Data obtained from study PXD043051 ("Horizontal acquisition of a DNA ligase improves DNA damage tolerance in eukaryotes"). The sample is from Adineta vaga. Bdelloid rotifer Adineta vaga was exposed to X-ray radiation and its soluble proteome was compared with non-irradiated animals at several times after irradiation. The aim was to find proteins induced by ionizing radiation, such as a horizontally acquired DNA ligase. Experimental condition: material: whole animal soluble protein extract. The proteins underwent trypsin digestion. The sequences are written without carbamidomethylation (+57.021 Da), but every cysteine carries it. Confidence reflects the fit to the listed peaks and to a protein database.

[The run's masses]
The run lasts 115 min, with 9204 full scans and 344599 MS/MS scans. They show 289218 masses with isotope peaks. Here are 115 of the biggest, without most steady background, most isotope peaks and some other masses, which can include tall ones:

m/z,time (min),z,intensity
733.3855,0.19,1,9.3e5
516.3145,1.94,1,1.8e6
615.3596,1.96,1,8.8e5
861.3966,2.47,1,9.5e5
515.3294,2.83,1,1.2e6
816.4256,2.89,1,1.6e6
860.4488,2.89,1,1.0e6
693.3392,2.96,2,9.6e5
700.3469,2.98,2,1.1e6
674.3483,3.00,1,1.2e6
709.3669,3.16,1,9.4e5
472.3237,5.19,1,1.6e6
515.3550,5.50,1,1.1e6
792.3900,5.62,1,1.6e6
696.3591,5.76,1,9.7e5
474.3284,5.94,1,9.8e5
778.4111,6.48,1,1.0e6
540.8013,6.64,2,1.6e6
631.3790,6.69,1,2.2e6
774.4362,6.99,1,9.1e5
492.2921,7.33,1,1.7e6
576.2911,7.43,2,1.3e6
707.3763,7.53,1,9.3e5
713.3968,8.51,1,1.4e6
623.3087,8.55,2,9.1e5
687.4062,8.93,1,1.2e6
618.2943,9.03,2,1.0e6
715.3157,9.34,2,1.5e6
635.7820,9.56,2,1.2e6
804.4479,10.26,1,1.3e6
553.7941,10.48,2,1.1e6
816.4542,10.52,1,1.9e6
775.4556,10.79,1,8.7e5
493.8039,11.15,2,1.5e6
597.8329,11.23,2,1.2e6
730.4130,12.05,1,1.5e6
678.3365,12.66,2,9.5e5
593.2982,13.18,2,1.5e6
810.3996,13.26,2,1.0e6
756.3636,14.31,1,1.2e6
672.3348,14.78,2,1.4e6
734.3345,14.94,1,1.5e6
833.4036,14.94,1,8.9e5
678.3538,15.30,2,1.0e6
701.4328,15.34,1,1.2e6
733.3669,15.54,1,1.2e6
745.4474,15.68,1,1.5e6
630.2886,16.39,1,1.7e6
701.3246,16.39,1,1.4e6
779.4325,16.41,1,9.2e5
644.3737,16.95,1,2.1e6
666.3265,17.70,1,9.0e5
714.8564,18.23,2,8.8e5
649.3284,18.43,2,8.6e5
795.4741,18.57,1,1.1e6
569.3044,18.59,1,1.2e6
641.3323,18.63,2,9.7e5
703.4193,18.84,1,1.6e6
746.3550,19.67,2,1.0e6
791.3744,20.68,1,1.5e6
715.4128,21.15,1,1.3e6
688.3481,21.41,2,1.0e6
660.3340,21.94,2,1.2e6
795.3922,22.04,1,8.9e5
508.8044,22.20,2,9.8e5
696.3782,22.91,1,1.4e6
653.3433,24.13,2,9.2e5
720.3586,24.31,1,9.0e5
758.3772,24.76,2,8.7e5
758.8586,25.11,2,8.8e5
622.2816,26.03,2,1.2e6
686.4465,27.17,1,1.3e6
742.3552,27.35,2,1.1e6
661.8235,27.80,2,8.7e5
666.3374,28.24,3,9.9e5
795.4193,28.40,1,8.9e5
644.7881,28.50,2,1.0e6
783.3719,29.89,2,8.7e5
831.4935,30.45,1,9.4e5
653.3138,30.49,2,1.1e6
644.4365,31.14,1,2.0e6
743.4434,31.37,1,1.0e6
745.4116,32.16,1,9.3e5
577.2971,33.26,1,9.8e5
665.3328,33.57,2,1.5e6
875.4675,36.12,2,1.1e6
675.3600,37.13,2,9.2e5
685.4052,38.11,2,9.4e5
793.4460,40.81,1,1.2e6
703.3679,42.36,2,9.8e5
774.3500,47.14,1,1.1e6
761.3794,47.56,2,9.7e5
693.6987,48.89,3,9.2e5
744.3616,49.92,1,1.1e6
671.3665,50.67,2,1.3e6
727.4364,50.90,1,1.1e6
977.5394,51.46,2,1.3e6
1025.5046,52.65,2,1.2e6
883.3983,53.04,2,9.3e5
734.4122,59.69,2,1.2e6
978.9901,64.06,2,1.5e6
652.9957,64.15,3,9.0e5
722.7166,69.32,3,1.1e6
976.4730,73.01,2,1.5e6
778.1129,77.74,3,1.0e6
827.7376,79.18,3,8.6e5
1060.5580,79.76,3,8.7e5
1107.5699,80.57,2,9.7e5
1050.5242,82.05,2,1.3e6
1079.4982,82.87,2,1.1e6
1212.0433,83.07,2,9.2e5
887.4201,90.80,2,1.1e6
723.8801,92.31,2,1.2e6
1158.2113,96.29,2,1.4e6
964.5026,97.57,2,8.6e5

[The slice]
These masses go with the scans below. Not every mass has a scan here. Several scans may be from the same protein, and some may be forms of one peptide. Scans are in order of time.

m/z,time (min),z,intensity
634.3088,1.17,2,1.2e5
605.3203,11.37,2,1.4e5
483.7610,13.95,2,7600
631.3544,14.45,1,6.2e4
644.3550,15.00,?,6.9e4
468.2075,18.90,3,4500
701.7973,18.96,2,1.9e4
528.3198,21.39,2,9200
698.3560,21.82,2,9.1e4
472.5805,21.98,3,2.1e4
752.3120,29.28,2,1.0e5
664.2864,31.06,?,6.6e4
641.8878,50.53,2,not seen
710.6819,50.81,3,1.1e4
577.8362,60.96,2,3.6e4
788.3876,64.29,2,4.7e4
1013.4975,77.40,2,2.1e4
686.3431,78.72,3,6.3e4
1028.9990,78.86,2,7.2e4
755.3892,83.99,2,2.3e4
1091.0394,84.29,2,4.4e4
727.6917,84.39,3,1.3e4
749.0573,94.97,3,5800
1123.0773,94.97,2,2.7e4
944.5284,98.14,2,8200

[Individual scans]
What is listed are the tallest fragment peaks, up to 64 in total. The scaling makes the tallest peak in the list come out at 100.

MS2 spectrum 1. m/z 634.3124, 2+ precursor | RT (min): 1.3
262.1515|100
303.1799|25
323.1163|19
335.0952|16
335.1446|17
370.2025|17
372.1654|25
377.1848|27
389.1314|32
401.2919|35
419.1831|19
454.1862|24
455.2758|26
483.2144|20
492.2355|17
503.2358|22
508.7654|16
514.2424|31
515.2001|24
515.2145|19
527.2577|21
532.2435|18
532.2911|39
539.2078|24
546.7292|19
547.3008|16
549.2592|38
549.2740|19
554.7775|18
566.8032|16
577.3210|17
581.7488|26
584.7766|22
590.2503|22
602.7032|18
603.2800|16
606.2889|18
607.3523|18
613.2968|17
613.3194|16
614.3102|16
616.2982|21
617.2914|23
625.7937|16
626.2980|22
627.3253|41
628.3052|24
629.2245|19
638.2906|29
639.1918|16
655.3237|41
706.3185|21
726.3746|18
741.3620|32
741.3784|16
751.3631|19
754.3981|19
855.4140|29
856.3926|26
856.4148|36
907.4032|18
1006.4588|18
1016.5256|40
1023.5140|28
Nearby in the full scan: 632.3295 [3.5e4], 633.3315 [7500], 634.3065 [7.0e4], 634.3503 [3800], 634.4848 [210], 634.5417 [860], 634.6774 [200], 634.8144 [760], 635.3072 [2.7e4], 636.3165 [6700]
Matched peaks:
262.1515,y2
377.1848,y3
492.2355,y8^2+
514.2424,y4
527.2577,b5
549.2592,y9^2+
584.7766,y10^2+
613.2968,y5
625.7937,prec-NH3^2+
626.2980,prec-NH3^2+ iso1
627.3253,a6
638.2906,b6-NH3
655.3237,b6
741.3620,y6
754.3981,b7
855.4140,y7
1006.4588,b9
Suggested sequence: VANQNQVHDSR
Chance of being right: 0.99
Also possible: none close

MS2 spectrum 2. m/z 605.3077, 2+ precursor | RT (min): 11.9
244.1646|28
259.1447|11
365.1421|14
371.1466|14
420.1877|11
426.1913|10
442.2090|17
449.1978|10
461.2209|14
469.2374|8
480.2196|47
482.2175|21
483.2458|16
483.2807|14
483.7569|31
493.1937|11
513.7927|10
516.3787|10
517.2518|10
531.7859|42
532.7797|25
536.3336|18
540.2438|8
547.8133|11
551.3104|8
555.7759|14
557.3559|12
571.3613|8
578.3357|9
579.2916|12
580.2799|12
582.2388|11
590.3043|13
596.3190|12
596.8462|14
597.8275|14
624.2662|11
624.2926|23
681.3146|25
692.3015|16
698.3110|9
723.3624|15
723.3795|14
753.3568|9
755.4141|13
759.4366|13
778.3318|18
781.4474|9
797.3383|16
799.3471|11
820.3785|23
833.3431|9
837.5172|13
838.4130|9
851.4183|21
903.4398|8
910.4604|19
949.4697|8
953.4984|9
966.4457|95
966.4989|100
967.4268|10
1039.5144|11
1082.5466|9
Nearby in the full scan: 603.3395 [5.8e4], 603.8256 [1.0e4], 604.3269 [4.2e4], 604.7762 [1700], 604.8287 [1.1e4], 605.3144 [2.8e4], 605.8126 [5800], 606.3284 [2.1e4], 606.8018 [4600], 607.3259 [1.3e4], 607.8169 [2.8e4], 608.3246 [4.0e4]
Matched peaks:
244.1646,y2
555.7759,y11^2+
624.2926,b6
681.3146,b7
723.3795,y7
851.4183,b9
966.4457,b10
Suggested sequence: VAGCVHGGLDPK
Chance of being right: 0.85
Also possible: none close

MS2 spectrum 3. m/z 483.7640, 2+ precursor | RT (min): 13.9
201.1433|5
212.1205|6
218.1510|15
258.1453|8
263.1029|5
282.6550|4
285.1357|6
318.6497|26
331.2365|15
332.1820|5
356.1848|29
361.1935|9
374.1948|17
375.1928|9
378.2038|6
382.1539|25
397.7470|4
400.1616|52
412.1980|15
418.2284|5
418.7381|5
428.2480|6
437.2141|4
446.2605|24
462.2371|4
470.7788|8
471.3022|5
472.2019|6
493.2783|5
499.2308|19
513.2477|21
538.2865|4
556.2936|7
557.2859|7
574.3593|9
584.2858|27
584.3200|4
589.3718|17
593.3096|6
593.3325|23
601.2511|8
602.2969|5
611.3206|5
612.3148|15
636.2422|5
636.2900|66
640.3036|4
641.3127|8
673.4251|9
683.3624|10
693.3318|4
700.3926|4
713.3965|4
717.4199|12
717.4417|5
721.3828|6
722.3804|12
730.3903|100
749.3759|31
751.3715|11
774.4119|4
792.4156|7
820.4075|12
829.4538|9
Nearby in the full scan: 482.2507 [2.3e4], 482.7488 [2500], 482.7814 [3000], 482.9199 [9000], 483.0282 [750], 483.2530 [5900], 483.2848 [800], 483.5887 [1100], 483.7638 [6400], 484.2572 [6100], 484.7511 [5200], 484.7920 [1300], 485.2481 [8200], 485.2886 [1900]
Matched peaks:
218.1510,y2
263.1029,internal FD
285.1357,internal HF
318.6497,b5^2+
331.2365,y3
356.1848,b3-H2O
374.1948,b3
375.1928,b6^2+
400.1616,internal HFD
428.2480,y4-H2O
446.2605,y4
499.2308,internal VHFD
513.2477,internal HFDL
593.3325,y5
636.2900,b5
721.3828,a6
730.3903,y6
749.3759,b6
792.4156,a7
820.4075,b7
829.4538,y7
Suggested sequence: HVHFDLAK
Chance of being right: 0.99
Also possible: none close

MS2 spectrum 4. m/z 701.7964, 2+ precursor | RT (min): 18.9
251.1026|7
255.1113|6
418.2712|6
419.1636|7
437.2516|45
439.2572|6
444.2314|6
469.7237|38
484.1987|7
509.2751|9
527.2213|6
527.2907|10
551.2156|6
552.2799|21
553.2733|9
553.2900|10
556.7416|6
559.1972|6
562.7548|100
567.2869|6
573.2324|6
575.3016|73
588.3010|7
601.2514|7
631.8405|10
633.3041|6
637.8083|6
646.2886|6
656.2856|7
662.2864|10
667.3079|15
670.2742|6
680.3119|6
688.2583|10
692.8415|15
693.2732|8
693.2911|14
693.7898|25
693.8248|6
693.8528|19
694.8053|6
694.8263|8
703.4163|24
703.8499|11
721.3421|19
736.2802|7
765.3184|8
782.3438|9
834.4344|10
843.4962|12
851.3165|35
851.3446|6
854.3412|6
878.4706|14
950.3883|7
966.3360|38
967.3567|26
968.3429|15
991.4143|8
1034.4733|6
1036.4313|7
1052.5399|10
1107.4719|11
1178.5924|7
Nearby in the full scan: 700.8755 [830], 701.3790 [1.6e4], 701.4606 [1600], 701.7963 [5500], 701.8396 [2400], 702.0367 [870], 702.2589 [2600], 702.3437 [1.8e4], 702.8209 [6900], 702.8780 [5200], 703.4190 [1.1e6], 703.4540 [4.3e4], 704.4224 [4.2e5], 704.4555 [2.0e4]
Matched peaks:
251.1026,a2
437.2516,y3
469.7237,y7^2+
552.2799,y4
562.7548,y9^2+
667.3079,y5
693.2911,prec-NH3^2+
736.2802,b6
765.3184,y6-NH3
782.3438,y6
851.3165,b7
966.3360,b8
1036.4313,y8-NH3
1107.4719,y9-NH3
Suggested sequence: YDADRDDDYVR
Chance of being right: 0.99
Also possible: none close

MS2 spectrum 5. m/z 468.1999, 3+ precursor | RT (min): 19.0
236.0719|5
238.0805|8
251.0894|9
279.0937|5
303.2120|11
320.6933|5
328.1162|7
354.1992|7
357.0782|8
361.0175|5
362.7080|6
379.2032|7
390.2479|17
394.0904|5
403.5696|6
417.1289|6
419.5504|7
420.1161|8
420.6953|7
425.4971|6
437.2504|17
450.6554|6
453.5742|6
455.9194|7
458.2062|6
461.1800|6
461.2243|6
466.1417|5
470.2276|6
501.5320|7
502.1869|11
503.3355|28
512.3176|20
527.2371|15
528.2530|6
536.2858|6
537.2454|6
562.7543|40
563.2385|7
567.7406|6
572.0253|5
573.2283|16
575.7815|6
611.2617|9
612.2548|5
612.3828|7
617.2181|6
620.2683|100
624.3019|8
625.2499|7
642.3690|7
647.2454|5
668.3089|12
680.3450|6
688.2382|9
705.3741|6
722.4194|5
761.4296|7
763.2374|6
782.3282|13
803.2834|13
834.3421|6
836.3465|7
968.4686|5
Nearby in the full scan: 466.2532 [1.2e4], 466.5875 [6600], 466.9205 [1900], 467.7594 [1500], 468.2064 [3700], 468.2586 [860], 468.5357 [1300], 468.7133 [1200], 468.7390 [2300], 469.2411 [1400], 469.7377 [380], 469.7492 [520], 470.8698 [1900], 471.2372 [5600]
Same neutral mass as scan 4, in a different charge state and at about the same time. Recurring here: scan 4's y3, y6 and y9^2+.
Matched peaks:
279.0937,b2
437.2504,y3
502.1869,internal DRDD
527.2371,y8^2+
562.7543,y9^2+
611.2617,y10-H2O^2+
620.2683,y10^2+
782.3282,y6
Suggested sequence: YDADRDDDYVR
Chance of being right: 0.95
Also possible: none close

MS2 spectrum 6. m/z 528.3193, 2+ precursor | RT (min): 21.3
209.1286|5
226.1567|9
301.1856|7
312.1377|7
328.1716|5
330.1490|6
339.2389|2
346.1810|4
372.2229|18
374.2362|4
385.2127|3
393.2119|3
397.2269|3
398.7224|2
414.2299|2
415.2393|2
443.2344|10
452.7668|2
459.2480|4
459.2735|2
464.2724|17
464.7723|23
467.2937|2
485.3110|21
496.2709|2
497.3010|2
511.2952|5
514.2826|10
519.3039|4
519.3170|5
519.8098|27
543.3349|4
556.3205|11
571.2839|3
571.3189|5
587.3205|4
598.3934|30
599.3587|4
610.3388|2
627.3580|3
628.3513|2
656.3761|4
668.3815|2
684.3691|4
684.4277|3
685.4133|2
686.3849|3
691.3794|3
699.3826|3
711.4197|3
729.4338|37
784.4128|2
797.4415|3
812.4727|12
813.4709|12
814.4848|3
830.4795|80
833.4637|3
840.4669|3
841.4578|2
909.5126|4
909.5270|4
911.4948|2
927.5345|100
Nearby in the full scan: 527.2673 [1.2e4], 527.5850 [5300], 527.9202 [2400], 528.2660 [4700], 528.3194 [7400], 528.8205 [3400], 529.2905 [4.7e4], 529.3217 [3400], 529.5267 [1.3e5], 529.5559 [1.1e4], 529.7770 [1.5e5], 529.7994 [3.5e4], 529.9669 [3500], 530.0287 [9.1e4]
Matched peaks:
209.1286,b2-NH3
226.1567,b2
301.1856,y3
312.1377,internal PTM-H2O
328.1716,internal TML-H2O
330.1490,internal PTM
346.1810,internal TML
372.2229,y4
443.2344,internal PTML
464.2724,y9^2+
485.3110,y5
519.3170,prec-H2O^2+
519.8098,prec-NH3^2+
543.3349,a5
556.3205,internal PTMLL
571.3189,b5
598.3934,y6
627.3580,internal PTMLLA
729.4338,y7
812.4727,b8
830.4795,y8
909.5270,b9
927.5345,y9
Suggested sequence: KPTMLLAGPK
Chance of being right: 0.99
Also possible: none close

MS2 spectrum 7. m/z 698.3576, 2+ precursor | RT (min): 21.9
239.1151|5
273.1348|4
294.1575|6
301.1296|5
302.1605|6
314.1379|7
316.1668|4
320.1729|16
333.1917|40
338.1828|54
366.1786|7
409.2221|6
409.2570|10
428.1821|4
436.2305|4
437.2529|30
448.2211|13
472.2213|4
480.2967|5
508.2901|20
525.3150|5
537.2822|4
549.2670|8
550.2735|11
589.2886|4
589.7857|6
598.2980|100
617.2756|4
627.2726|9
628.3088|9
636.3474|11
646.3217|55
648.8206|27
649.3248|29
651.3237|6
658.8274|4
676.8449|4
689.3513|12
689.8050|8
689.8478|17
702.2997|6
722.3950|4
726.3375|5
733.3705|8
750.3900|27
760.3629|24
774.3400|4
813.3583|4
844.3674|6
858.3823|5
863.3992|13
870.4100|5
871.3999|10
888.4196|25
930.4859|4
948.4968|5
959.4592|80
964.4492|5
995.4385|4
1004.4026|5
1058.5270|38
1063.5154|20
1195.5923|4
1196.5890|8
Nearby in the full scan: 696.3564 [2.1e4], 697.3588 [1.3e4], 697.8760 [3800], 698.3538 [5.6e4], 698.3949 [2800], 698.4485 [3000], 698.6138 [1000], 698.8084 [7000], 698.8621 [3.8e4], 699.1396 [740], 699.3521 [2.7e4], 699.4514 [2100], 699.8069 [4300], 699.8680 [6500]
Matched peaks:
239.1151,internal TH
314.1379,internal PTD
316.1668,y2-NH3
320.1729,b3-H2O
333.1917,y2
338.1828,b3
409.2221,internal THVA
409.2570,a4
436.2305,internal HVAQ
437.2529,b4
448.2211,y3
480.2967,a5
508.2901,b5
549.2670,y4
589.2886,y10-H2O^2+
589.7857,y10-NH3^2+
598.2980,y10^2+
628.3088,y5-H2O
636.3474,b6
646.3217,y5
648.8206,y11^2+
649.3248,y11^2+ iso1
689.3513,prec-H2O^2+
689.8478,prec-NH3^2+
722.3950,a7
733.3705,b7-NH3
750.3900,b7
760.3629,y6
870.4100,y7-H2O
871.3999,y7-NH3
888.4196,y7
930.4859,b9-H2O
948.4968,b9
959.4592,y8
1058.5270,y9
1063.5154,b10
1195.5923,y10
Suggested sequence: VTHVAQNPTDWK
Chance of being right: 0.99
Also possible: none close

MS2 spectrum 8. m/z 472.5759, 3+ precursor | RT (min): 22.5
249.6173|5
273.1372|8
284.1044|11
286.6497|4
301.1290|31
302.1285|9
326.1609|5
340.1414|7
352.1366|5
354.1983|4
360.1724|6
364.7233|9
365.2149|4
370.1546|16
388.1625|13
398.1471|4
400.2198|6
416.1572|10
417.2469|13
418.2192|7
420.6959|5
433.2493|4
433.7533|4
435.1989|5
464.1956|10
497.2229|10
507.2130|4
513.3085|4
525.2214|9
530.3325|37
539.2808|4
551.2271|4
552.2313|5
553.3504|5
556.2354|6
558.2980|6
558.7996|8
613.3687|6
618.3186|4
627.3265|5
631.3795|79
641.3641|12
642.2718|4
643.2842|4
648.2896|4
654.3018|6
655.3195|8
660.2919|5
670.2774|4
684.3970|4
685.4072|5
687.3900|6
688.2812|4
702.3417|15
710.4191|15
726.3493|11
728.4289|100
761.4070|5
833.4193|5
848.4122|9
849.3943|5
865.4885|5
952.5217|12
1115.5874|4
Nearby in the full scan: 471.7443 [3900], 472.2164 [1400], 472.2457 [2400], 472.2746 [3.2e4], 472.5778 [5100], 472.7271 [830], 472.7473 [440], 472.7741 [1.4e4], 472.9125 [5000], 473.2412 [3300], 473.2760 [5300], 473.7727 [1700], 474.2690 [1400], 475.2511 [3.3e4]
Matched peaks:
273.1372,a2
301.1290,b2
364.7233,y6^2+
370.1546,internal HYS-H2O
388.1625,internal HYS
400.2198,y3-NH3
417.2469,y3
418.2192,y10^3+
433.2493,y7^2+
464.1956,b3
513.3085,y4-NH3
525.2214,internal HYSH
530.3325,y4
551.2271,b4
558.2980,y9^2+
558.7996,y9^2+ iso1
613.3687,y5-H2O
618.3186,y10-NH3^2+
631.3795,y5
660.2919,a5
670.2774,b5-H2O
688.2812,b5
710.4191,y6-H2O
728.4289,y6
865.4885,y7
952.5217,y8
1115.5874,y9
Suggested sequence: YHYSHPTLLER
Chance of being right: 0.99
Also possible: none close

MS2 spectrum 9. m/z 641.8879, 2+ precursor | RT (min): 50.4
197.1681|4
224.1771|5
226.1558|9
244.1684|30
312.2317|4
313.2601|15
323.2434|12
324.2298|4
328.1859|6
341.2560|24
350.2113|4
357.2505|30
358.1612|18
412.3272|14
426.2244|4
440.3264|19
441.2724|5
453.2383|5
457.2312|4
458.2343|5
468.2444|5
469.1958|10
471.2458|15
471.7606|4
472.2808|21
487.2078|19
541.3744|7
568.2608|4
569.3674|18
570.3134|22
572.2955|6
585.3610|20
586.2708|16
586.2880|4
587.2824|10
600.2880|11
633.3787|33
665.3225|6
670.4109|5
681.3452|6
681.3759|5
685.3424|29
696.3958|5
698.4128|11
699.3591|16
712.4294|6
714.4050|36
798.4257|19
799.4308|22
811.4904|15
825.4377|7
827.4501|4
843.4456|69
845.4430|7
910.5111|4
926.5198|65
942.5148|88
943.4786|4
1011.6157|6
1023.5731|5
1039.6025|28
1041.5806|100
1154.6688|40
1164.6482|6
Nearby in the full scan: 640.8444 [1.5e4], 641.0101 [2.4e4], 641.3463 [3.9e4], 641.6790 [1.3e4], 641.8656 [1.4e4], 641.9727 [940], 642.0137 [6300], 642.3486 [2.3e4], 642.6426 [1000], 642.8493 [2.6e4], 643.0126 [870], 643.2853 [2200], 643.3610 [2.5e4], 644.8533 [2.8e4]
Matched peaks:
224.1771,b2-H2O
226.1558,y2-H2O
244.1684,y2
313.2601,a3
323.2434,b3-H2O
324.2298,b3-NH3
328.1859,internal VVE
341.2560,b3
357.2505,y3
358.1612,internal VEE
412.3272,a4
440.3264,b4
441.2724,internal LVVE
457.2312,internal VVEE
471.2458,internal VEEL
471.7606,y8^2+
472.2808,y4
487.2078,internal EELD
541.3744,a5
569.3674,b5
585.3610,y5
633.3787,prec-NH3^2+
670.4109,a6
681.3759,b6-NH3
696.3958,y6-H2O
698.4128,b6
714.4050,y6
811.4904,b7
825.4377,y7-H2O
843.4456,y7
926.5198,b8
942.5148,y8
1011.6157,a9
1023.5731,y9-H2O
1039.6025,b9
1041.5806,y9
1154.6688,y10
Suggested sequence: KLVVEELDIPK
Chance of being right: 0.99
Also possible: none close

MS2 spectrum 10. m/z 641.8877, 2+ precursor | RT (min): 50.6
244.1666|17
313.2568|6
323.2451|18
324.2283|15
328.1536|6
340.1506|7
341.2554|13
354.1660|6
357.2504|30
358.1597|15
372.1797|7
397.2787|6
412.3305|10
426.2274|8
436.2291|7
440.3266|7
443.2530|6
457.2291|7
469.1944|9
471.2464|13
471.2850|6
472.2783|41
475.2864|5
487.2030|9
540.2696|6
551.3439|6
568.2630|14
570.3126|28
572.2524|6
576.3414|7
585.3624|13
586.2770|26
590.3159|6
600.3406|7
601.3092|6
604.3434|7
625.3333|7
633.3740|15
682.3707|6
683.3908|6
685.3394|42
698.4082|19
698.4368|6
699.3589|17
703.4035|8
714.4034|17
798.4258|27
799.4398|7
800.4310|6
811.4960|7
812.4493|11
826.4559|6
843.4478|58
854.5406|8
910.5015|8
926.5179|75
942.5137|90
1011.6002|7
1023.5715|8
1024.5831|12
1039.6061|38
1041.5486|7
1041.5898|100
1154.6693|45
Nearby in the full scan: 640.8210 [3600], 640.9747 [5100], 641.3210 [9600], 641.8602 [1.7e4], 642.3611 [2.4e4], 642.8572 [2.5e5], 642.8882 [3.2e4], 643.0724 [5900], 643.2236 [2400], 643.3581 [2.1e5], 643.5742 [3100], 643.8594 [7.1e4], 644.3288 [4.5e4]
Same precursor as scan 9 and at about the same time. Shared peaks include that scan's y3, y4, y5, y6, y7, y8, y9 and y10.
Matched peaks:
244.1666,y2
313.2568,a3
323.2451,b3-H2O
324.2283,b3-NH3
340.1506,internal VEE-H2O
341.2554,b3
354.1660,internal EEL-H2O
357.2504,y3
358.1597,internal VEE
372.1797,internal EEL
412.3305,a4
440.3266,b4
457.2291,internal VVEE
471.2464,internal VEEL
472.2783,y4
487.2030,internal EELD
585.3624,y5
633.3740,prec-NH3^2+
698.4082,b6
714.4034,y6
811.4960,b7
843.4478,y7
926.5179,b8
942.5137,y8
1023.5715,y9-H2O
1039.6061,b9
1041.5898,y9
1154.6693,y10
Suggested sequence: KLVVEELDIPK
Chance of being right: 0.99
Also possible: none close

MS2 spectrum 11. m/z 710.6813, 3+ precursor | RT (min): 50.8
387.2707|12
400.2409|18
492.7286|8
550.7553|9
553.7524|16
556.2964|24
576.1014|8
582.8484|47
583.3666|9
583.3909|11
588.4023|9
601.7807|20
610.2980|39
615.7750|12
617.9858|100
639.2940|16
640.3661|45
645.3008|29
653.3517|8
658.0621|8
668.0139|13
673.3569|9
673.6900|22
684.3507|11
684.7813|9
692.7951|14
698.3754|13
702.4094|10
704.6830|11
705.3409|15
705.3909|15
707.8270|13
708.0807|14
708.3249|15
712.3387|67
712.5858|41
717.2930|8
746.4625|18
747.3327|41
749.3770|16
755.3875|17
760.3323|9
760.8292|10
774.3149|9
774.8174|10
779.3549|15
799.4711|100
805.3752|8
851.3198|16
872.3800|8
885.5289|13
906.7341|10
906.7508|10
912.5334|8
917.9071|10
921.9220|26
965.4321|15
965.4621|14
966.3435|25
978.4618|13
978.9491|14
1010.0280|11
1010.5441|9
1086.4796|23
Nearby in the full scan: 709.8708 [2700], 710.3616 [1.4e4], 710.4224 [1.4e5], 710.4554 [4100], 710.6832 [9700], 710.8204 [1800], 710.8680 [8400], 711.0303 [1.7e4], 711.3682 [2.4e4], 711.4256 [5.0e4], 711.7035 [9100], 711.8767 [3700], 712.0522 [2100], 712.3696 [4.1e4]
Matched peaks:
387.2707,y3
582.8484,y9^2+
583.3909,y5
617.9858,y15^3+
640.3661,y10^2+
692.7951,b11^2+
704.6830,prec-H2O^3+
746.4625,y6
755.3875,y12^2+
774.3149,b12^2+
774.8174,b12^2+ iso1
851.3198,b7
872.3800,b14^2+
885.5289,y7-NH3
921.9220,b15^2+
966.3435,b8
978.4618,b16^2+
Suggested sequence: YDADRDDDYVRYPVVIR
Chance of being right: 0.99
Also possible: none close

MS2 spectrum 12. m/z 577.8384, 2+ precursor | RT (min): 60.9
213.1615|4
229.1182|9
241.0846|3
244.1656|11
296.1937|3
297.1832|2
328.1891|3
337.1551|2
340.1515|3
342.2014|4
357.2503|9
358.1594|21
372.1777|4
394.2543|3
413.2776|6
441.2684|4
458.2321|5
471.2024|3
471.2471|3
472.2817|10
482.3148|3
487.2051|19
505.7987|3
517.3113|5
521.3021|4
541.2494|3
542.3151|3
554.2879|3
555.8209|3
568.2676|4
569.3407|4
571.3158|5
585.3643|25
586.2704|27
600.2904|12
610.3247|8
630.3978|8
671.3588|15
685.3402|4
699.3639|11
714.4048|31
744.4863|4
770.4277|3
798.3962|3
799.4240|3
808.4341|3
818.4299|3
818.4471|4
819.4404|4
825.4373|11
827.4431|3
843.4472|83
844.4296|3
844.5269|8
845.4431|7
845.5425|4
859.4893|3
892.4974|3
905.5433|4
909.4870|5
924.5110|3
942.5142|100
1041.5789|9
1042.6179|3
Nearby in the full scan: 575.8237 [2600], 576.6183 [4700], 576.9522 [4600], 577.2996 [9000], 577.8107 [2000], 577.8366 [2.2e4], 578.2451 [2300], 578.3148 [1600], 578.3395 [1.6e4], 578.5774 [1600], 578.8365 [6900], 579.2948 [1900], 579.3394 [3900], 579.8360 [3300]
Relative to scan 10, the neutral mass is about 128.10 Da lighter. Recurring here: scan 10's y2, y3, y4, y5, y6, y7, y8 and y9. Moved by the same mass: scan 10's b3 to 213.1615 (b2 here).
Matched peaks:
213.1615,b2
229.1182,internal VE
244.1656,y2
328.1891,internal VVE
340.1515,internal VEE-H2O
342.2014,internal LDI
357.2503,y3
358.1594,internal VEE
372.1777,internal EEL
413.2776,a4
441.2684,b4
471.2471,internal VEEL
472.2817,y4
487.2051,internal EELD
521.3021,y9^2+
585.3643,y5
714.4048,y6
825.4373,y7-H2O
843.4472,y7
924.5110,y8-H2O
942.5142,y8
1041.5789,y9
Suggested sequence: LVVEELDIPK
Chance of being right: 0.99
Also possible: none close

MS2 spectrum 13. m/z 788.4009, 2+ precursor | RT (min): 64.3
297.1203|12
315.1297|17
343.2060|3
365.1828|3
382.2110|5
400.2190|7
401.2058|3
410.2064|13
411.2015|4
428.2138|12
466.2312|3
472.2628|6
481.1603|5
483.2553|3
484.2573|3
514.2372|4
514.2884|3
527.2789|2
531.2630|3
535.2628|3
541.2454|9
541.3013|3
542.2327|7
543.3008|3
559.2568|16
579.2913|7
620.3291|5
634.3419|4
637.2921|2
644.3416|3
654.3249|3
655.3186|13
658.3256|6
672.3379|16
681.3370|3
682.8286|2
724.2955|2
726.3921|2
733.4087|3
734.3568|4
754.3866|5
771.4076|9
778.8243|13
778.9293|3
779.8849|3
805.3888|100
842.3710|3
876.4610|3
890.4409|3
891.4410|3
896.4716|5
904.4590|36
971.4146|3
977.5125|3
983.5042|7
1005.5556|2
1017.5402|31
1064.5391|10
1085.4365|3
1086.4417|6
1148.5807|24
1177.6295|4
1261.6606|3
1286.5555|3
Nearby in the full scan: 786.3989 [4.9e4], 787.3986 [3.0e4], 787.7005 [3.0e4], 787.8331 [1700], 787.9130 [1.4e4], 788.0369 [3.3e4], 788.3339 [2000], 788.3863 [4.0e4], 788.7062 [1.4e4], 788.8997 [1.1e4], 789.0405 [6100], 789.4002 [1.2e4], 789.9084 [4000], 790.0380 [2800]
Matched peaks:
297.1203,b3-H2O
315.1297,b3
400.2190,a4
410.2064,b4-H2O
428.2138,b4
472.2628,internal NIML
531.2630,a5
541.2454,b5-H2O
542.2327,b5-NH3
559.2568,b5
579.2913,y5
644.3416,a6
654.3249,b6-H2O
655.3186,b6-NH3
672.3379,b6
754.3866,b7-NH3
771.4076,b7
779.8849,prec-NH3^2+
805.3888,y7
904.4590,y8
1017.5402,y9
1148.5807,y10
1261.6606,y11
Suggested sequence: EANIMLVPEATMTR
Chance of being right: 0.90
Also possible: none close

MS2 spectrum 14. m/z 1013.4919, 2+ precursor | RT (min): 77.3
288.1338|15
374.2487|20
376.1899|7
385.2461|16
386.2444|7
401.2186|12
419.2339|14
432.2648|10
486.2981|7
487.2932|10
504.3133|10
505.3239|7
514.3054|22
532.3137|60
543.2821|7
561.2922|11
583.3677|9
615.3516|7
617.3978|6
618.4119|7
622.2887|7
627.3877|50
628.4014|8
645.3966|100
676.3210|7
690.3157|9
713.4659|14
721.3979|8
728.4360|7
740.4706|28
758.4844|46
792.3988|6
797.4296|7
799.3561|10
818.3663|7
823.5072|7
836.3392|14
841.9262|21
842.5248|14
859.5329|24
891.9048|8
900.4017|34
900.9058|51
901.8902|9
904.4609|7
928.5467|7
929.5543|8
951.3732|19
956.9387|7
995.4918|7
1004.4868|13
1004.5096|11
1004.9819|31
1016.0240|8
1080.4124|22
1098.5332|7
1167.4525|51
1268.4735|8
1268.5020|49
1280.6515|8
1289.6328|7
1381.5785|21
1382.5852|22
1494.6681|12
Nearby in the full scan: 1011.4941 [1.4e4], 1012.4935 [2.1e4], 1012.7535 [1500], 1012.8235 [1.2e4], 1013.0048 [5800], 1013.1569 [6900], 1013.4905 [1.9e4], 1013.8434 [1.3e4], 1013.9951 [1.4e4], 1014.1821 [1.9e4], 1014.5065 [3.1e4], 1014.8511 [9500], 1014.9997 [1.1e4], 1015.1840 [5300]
Matched peaks:
374.2487,b3
385.2461,internal GTLL
514.3054,b5-H2O
532.3137,b5
543.2821,y5-H2O
561.2922,y5
627.3877,b6-H2O
645.3966,b6
676.3210,y6
740.4706,b7-H2O
758.4844,b7
818.3663,y15-NH3^2+
836.3392,y7
859.5329,b8
891.9048,y16-NH3^2+
900.4017,y16^2+
900.9058,y16^2+ iso1
928.5467,b9-H2O
951.3732,y8
956.9387,y17^2+
1004.4868,prec-H2O^2+
1004.9819,prec-NH3^2+
1080.4124,y9
1167.4525,y10
1268.5020,y11
1381.5785,y12
1382.5852,y12 iso1
1494.6681,y13
Suggested sequence: LIFGTLLTSEDCDDAVEK
Chance of being right: 0.99
Also possible: none close

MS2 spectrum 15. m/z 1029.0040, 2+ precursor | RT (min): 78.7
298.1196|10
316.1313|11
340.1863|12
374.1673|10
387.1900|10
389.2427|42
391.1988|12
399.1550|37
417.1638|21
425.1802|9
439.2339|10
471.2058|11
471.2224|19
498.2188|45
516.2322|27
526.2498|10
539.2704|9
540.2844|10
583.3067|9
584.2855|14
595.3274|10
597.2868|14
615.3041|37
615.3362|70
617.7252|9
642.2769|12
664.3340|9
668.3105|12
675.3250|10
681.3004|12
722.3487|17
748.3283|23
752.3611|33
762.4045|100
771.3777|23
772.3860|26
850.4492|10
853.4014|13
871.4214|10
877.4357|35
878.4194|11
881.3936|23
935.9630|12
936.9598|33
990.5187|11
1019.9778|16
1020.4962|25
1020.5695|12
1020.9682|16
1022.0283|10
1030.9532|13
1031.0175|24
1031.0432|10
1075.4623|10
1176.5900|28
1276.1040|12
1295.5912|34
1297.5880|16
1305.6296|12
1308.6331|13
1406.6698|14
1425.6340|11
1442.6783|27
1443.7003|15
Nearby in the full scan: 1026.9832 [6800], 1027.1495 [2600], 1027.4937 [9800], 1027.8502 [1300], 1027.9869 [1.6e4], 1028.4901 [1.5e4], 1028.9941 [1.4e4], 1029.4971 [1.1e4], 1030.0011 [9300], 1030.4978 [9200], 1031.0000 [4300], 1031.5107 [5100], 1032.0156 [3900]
Matched peaks: nothing assigned
Suggested sequence: unassigned

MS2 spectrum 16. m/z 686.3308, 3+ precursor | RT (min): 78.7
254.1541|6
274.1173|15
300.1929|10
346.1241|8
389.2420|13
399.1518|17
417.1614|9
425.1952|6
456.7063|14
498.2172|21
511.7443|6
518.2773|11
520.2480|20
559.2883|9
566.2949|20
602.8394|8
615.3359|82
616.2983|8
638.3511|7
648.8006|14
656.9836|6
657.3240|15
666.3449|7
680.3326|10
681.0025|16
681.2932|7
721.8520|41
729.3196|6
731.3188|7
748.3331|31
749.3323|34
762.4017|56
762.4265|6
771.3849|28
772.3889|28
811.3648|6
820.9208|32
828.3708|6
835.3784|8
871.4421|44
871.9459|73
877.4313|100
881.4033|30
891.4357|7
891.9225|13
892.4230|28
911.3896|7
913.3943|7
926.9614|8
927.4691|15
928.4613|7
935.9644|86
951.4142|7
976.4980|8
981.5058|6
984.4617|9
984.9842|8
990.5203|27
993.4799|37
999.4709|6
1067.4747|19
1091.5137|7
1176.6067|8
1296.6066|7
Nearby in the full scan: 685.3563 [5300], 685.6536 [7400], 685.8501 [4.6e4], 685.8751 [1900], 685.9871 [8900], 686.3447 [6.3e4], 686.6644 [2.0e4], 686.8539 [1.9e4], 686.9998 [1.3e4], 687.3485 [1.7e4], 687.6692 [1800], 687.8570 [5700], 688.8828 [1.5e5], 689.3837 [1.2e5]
Matched peaks:
346.1241,internal DE[+14.0157]S
389.2420,y3
399.1518,b4-H2O
417.1614,b4
498.2172,b5-H2O
518.2773,y4
615.3359,y5
680.3326,prec-H2O^3+
721.8520,y11^2+
762.4017,y6
771.3849,y12^2+
820.9208,y13^2+
877.4313,y7
881.4033,b8
891.4357,b15^2+
926.9614,y15-H2O^2+
927.4691,y15-H2O^2+ iso1
935.9644,y15^2+
984.4617,y16-H2O^2+
990.5203,y8
993.4799,y16^2+
1067.4747,b9
1176.6067,y9
Suggested sequence: ADE[+14.0157]SVVHEWIDFPELEK
Chance of being right: 0.60
Also possible: AD[+14.0157]ESVVHEWIDFPELEK - 0.05
Too few site-determining ions to place the modification firmly.

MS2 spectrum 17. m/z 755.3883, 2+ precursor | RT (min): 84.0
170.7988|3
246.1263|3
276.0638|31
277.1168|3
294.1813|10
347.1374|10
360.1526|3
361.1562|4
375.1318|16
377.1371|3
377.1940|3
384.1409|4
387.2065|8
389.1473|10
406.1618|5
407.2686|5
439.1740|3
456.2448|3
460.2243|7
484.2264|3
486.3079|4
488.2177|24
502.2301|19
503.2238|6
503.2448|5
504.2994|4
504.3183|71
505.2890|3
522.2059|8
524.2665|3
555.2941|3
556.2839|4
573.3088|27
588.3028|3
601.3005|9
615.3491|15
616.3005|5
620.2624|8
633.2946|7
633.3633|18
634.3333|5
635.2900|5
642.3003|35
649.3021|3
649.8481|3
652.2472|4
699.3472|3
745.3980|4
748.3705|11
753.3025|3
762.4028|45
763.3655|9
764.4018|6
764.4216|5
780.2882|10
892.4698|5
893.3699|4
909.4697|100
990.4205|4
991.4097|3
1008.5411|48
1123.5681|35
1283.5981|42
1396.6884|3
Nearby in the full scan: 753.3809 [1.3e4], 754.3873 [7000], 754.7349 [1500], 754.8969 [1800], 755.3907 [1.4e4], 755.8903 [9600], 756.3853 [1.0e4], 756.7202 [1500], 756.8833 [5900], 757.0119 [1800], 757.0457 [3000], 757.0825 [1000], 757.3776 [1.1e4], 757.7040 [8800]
Matched peaks:
276.0638,internal CD
277.1168,internal FE
294.1813,y2
375.1318,internal CDV
387.2065,b3
389.1473,internal LCD
406.1618,internal FEE
407.2686,y3
484.2264,b4-H2O
486.3079,y4-H2O
488.2177,internal LCDV
502.2301,b4
504.3183,y4
522.2059,internal CDVF
573.3088,a5
601.3005,b5
615.3491,y5-H2O
633.2946,y10-H2O^2+
633.3633,y5
642.3003,y10^2+
748.3705,b6
762.4028,y6
909.4697,y7
1008.5411,y8
1123.5681,y9
1283.5981,y10
1396.6884,y11
Suggested sequence: LLCDVFEEPLFK
Chance of being right: 0.99
Also possible: none close

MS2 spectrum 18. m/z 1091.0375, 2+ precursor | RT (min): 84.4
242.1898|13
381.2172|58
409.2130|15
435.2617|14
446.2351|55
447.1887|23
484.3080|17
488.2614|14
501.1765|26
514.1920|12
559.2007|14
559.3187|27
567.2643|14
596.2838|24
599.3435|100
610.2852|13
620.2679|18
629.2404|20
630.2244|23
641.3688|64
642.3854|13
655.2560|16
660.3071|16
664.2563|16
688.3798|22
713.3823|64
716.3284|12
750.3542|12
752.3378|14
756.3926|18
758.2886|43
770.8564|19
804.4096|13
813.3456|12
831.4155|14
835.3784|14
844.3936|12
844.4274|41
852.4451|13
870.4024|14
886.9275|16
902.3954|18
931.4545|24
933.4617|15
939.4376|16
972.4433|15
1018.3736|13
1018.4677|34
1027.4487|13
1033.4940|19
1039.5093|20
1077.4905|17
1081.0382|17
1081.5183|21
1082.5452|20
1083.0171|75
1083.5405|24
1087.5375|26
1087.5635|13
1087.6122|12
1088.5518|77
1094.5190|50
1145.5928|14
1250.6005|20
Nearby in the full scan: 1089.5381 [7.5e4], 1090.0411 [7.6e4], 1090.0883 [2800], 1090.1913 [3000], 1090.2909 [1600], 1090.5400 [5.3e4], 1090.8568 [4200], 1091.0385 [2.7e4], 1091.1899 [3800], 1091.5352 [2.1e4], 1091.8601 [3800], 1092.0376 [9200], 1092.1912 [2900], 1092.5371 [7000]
Matched peaks:
242.1898,b2
381.2172,y3
447.1887,internal PFSD
484.3080,b4
596.2838,b10^2+
599.3435,b5
641.3688,y5
660.3071,y11-H2O^2+
713.3823,b6
756.3926,y6
770.8564,b13^2+
835.3784,b14-H2O^2+
844.3936,b14^2+
844.4274,b7
931.4545,b8
1018.4677,y17-NH3^2+
1077.4905,b9-NH3
1087.5375,y9
1094.5190,b9
1250.6005,y10
Suggested sequence: KLEIDNMSYPFSDFLYAK
Chance of being right: 0.99
Also possible: none close

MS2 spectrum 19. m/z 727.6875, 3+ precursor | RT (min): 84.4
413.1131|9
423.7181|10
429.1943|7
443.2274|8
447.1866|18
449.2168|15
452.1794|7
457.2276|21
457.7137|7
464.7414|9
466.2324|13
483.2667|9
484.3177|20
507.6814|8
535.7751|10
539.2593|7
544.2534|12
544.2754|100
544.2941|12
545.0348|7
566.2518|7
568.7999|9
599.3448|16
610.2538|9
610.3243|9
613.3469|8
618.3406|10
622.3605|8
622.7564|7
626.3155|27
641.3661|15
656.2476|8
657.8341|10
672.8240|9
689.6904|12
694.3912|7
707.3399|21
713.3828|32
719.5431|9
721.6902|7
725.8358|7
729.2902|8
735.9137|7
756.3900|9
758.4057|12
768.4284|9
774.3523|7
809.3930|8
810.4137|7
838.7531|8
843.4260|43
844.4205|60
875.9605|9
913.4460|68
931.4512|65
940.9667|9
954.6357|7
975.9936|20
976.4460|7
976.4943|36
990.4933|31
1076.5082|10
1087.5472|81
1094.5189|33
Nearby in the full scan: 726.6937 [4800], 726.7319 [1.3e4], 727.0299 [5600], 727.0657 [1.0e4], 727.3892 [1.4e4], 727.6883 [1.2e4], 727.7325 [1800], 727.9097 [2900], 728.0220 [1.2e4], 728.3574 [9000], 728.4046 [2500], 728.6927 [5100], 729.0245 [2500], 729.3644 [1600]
The same neutral mass as scan 18, at another charge and at about the same time. Shared peaks include that scan's b5, b6, b7, b8, b9, y5, y6 and y9.
Matched peaks:
447.1866,internal PFSD
457.2276,b8-H2O^2+
457.7137,b8-NH3^2+
466.2324,b8^2+
484.3177,b4
544.2754,y9^2+
599.3448,b5
641.3661,y5
707.3399,internal PFSDFL
713.3828,b6
721.6902,prec-H2O^3+
725.8358,y12-H2O^2+
756.3900,y6
843.4260,y7
844.4205,b7
913.4460,b8-H2O
931.4512,b8
990.4933,y8
1076.5082,b9-H2O
1087.5472,y9
1094.5189,b9
Suggested sequence: KLEIDNMSYPFSDFLYAK
Chance of being right: 0.99
Also possible: none close

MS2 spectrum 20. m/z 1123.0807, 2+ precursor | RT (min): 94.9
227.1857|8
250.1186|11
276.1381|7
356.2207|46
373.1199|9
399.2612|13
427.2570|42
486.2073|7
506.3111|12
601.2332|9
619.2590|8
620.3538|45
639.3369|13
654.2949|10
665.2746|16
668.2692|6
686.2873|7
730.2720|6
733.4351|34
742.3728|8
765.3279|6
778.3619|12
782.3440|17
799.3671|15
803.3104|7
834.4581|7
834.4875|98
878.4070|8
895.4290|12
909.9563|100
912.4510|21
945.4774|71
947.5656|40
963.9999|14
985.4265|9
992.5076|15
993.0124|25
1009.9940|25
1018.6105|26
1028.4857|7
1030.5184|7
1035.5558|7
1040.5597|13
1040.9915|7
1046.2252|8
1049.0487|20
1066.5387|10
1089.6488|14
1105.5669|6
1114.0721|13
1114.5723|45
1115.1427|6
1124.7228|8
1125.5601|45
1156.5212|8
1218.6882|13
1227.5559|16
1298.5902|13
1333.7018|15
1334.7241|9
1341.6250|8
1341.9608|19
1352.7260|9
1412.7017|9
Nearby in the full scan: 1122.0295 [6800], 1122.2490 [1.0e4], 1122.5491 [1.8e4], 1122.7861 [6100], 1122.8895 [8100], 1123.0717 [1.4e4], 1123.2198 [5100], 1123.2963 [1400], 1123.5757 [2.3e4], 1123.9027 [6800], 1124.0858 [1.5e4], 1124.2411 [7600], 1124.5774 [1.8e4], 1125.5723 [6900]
Matched peaks: nothing assigned
Suggested sequence: none found

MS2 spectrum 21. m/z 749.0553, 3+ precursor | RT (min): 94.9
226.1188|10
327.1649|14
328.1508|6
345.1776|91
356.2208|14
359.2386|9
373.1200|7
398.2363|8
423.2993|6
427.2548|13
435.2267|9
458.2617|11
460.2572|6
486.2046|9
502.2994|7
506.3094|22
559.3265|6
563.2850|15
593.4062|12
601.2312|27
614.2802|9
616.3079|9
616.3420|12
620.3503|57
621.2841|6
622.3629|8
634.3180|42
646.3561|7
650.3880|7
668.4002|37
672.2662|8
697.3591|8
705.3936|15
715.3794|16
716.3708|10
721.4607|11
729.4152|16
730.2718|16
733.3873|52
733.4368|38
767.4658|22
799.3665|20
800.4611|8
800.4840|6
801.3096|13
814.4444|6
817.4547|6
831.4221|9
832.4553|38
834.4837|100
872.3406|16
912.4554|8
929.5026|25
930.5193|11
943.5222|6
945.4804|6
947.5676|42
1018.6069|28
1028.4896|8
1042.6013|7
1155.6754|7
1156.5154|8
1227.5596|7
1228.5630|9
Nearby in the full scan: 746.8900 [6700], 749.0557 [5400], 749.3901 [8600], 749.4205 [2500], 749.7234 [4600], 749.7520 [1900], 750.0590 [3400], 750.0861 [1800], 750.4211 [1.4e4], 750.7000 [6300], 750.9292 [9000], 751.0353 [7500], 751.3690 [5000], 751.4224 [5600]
Matched peaks: nothing assigned
Suggested sequence: no confident match

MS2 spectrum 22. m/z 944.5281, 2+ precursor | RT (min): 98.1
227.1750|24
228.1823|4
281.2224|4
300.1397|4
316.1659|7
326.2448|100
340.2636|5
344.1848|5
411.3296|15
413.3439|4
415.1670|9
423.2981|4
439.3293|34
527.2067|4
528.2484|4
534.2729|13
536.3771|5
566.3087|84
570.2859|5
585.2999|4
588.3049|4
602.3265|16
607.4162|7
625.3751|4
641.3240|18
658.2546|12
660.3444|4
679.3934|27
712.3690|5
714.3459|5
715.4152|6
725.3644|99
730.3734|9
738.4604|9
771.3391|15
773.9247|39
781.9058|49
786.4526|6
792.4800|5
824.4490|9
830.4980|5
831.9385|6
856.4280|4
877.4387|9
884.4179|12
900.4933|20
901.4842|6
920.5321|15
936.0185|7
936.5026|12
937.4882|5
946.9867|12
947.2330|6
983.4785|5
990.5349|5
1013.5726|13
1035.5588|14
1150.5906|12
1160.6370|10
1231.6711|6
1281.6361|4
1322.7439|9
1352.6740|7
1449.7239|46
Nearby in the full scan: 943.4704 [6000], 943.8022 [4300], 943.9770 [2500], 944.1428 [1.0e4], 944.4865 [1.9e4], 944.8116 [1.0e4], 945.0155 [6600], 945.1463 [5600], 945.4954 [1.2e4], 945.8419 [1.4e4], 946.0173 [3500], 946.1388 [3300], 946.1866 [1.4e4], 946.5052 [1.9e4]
Matched peaks:
227.1750,b2
300.1397,internal PAM
326.2448,b3
415.1670,internal PAMD
423.2981,internal LVLP
439.3293,b4
536.3771,b5
566.3087,y4
607.4162,b6
641.3240,y10^2+
658.2546,internal PAMDDQ
679.3934,y5
725.3644,y12^2+
738.4604,b7
781.9058,y13^2+
792.4800,y6
920.5321,y7
936.0185,prec-NH3^2+
1035.5588,y8
1150.5906,y9
1281.6361,y10
1322.7439,b12
1352.6740,y11
1449.7239,y12
Suggested sequence: LLVLPAMDDQLLPFFR
Chance of being right: 0.95
Also possible: none close

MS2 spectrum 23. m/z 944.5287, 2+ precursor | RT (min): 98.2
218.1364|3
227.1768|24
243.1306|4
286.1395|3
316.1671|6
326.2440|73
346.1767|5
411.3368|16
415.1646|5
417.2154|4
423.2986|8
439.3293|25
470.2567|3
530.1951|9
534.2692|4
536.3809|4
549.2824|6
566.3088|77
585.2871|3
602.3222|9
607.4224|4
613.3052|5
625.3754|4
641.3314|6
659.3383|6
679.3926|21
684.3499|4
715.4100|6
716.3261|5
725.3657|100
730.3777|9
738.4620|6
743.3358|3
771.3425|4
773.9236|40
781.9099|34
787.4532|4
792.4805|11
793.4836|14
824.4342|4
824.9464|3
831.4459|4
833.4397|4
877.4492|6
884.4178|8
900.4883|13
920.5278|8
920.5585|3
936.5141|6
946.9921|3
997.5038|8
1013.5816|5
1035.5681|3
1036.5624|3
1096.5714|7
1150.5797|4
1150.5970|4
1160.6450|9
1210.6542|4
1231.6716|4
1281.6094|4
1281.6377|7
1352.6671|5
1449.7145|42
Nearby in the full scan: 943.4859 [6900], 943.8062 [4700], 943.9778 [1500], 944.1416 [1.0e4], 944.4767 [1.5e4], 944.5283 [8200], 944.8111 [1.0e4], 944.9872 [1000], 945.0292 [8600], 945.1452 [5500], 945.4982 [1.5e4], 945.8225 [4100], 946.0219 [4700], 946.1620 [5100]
The same precursor as scan 22 and at about the same time. Recurring here: scan 22's y7, y8, y9, y10, y11, y12, y12^2+ and y13^2+.
Matched peaks:
227.1768,b2
326.2440,b3
411.3368,a4
415.1646,internal PAMD
423.2986,internal LVLP
439.3293,b4
530.1951,internal PAMDD
536.3809,b5
549.2824,y4-NH3
566.3088,y4
607.4224,b6
679.3926,y5
725.3657,y12^2+
738.4620,b7
781.9099,y13^2+
792.4805,y6
831.4459,y14^2+
920.5278,y7
1035.5681,y8
1036.5624,y8 iso1
1096.5714,b10
1150.5970,y9
1281.6377,y10
1352.6671,y11
1449.7145,y12
Suggested sequence: LLVLPAMDDQLLPFFR
Chance of being right: 0.95
Also possible: none close

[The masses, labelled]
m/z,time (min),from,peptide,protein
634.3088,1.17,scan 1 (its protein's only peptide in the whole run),VANQNQVHDSR,"Alpha-1,2-mannosidase (A0A818SEQ8) (rests on one peptide)"
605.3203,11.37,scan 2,VAGCVHGGLDPK,Enoyl reductase (ER) domain-containing protein (A0A815Q4X6)
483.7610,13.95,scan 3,HVHFDLAK,Enoyl reductase (ER) domain-containing protein (A0A815Q4X6)
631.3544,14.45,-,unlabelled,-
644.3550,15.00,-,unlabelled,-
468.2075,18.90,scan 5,YDADRDDDYVR,a variant or close relative of SMP-LTD domain-containing protein (A0A814V422)
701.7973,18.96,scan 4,YDADRDDDYVR,a variant or close relative of SMP-LTD domain-containing protein (A0A814V422)
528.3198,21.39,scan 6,KPTMLLAGPK,SMP-LTD domain-containing protein (A0A814V422)
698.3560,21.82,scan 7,VTHVAQNPTDWK,Enoyl reductase (ER) domain-containing protein (A0A815Q4X6)
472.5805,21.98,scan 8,YHYSHPTLLER,CAAX prenyl protease (A0A815HTN9)
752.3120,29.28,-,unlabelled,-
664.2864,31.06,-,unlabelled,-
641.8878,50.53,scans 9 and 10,KLVVEELDIPK,Enoyl reductase (ER) domain-containing protein (A0A815Q4X6)
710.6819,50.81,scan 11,YDADRDDDYVRYPVVIR,a variant or close relative of SMP-LTD domain-containing protein (A0A814V422)
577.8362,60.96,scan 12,LVVEELDIPK,Enoyl reductase (ER) domain-containing protein (A0A815Q4X6)
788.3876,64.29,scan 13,EANIMLVPEATMTR,SMP-LTD domain-containing protein (A0A814V422)
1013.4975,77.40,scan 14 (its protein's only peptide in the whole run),LIFGTLLTSEDCDDAVEK,MI domain-containing protein (A0A818Y4V7) (rests on one peptide)
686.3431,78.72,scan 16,ADE[+14.0157]SVVHEWIDFPELEK (uncertain),"SMP-LTD domain-containing protein (A0A814V422), if the peptide is right"
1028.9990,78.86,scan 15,unlabelled,-
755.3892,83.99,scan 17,LLCDVFEEPLFK,SMP-LTD domain-containing protein (A0A814V422)
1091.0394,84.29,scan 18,KLEIDNMSYPFSDFLYAK,CAAX prenyl protease (A0A815HTN9)
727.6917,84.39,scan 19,KLEIDNMSYPFSDFLYAK,CAAX prenyl protease (A0A815HTN9)
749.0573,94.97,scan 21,unlabelled,-
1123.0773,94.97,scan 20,unlabelled,-
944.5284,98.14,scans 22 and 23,LLVLPAMDDQLLPFFR,a variant or close relative of SMP-LTD domain-containing protein (A0A814V422)

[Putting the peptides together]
- Scans 2, 3, 7, 9, 10 and 12: 5 peptides of Enoyl reductase (ER) domain-containing protein (EDS130_LOCUS25321, A0A815Q4X6, Adineta ricciae). These scans cover residues 12-22, 32-51 and 81-92 of its 350 residues.
- Scans 4, 5, 6, 11, 13, 17, 22 and 23: 6 peptides of SMP-LTD domain-containing protein (IZO911_LOCUS27379, A0A814V422, Adineta steineri) or of its close relatives. Scan 16 may belong here too.
- Scans 8, 18 and 19: 2 peptides of CAAX prenyl protease (XAT740_LOCUS31793, A0A815HTN9, Adineta ricciae). These scans cover residues 462-490 of its 500 residues.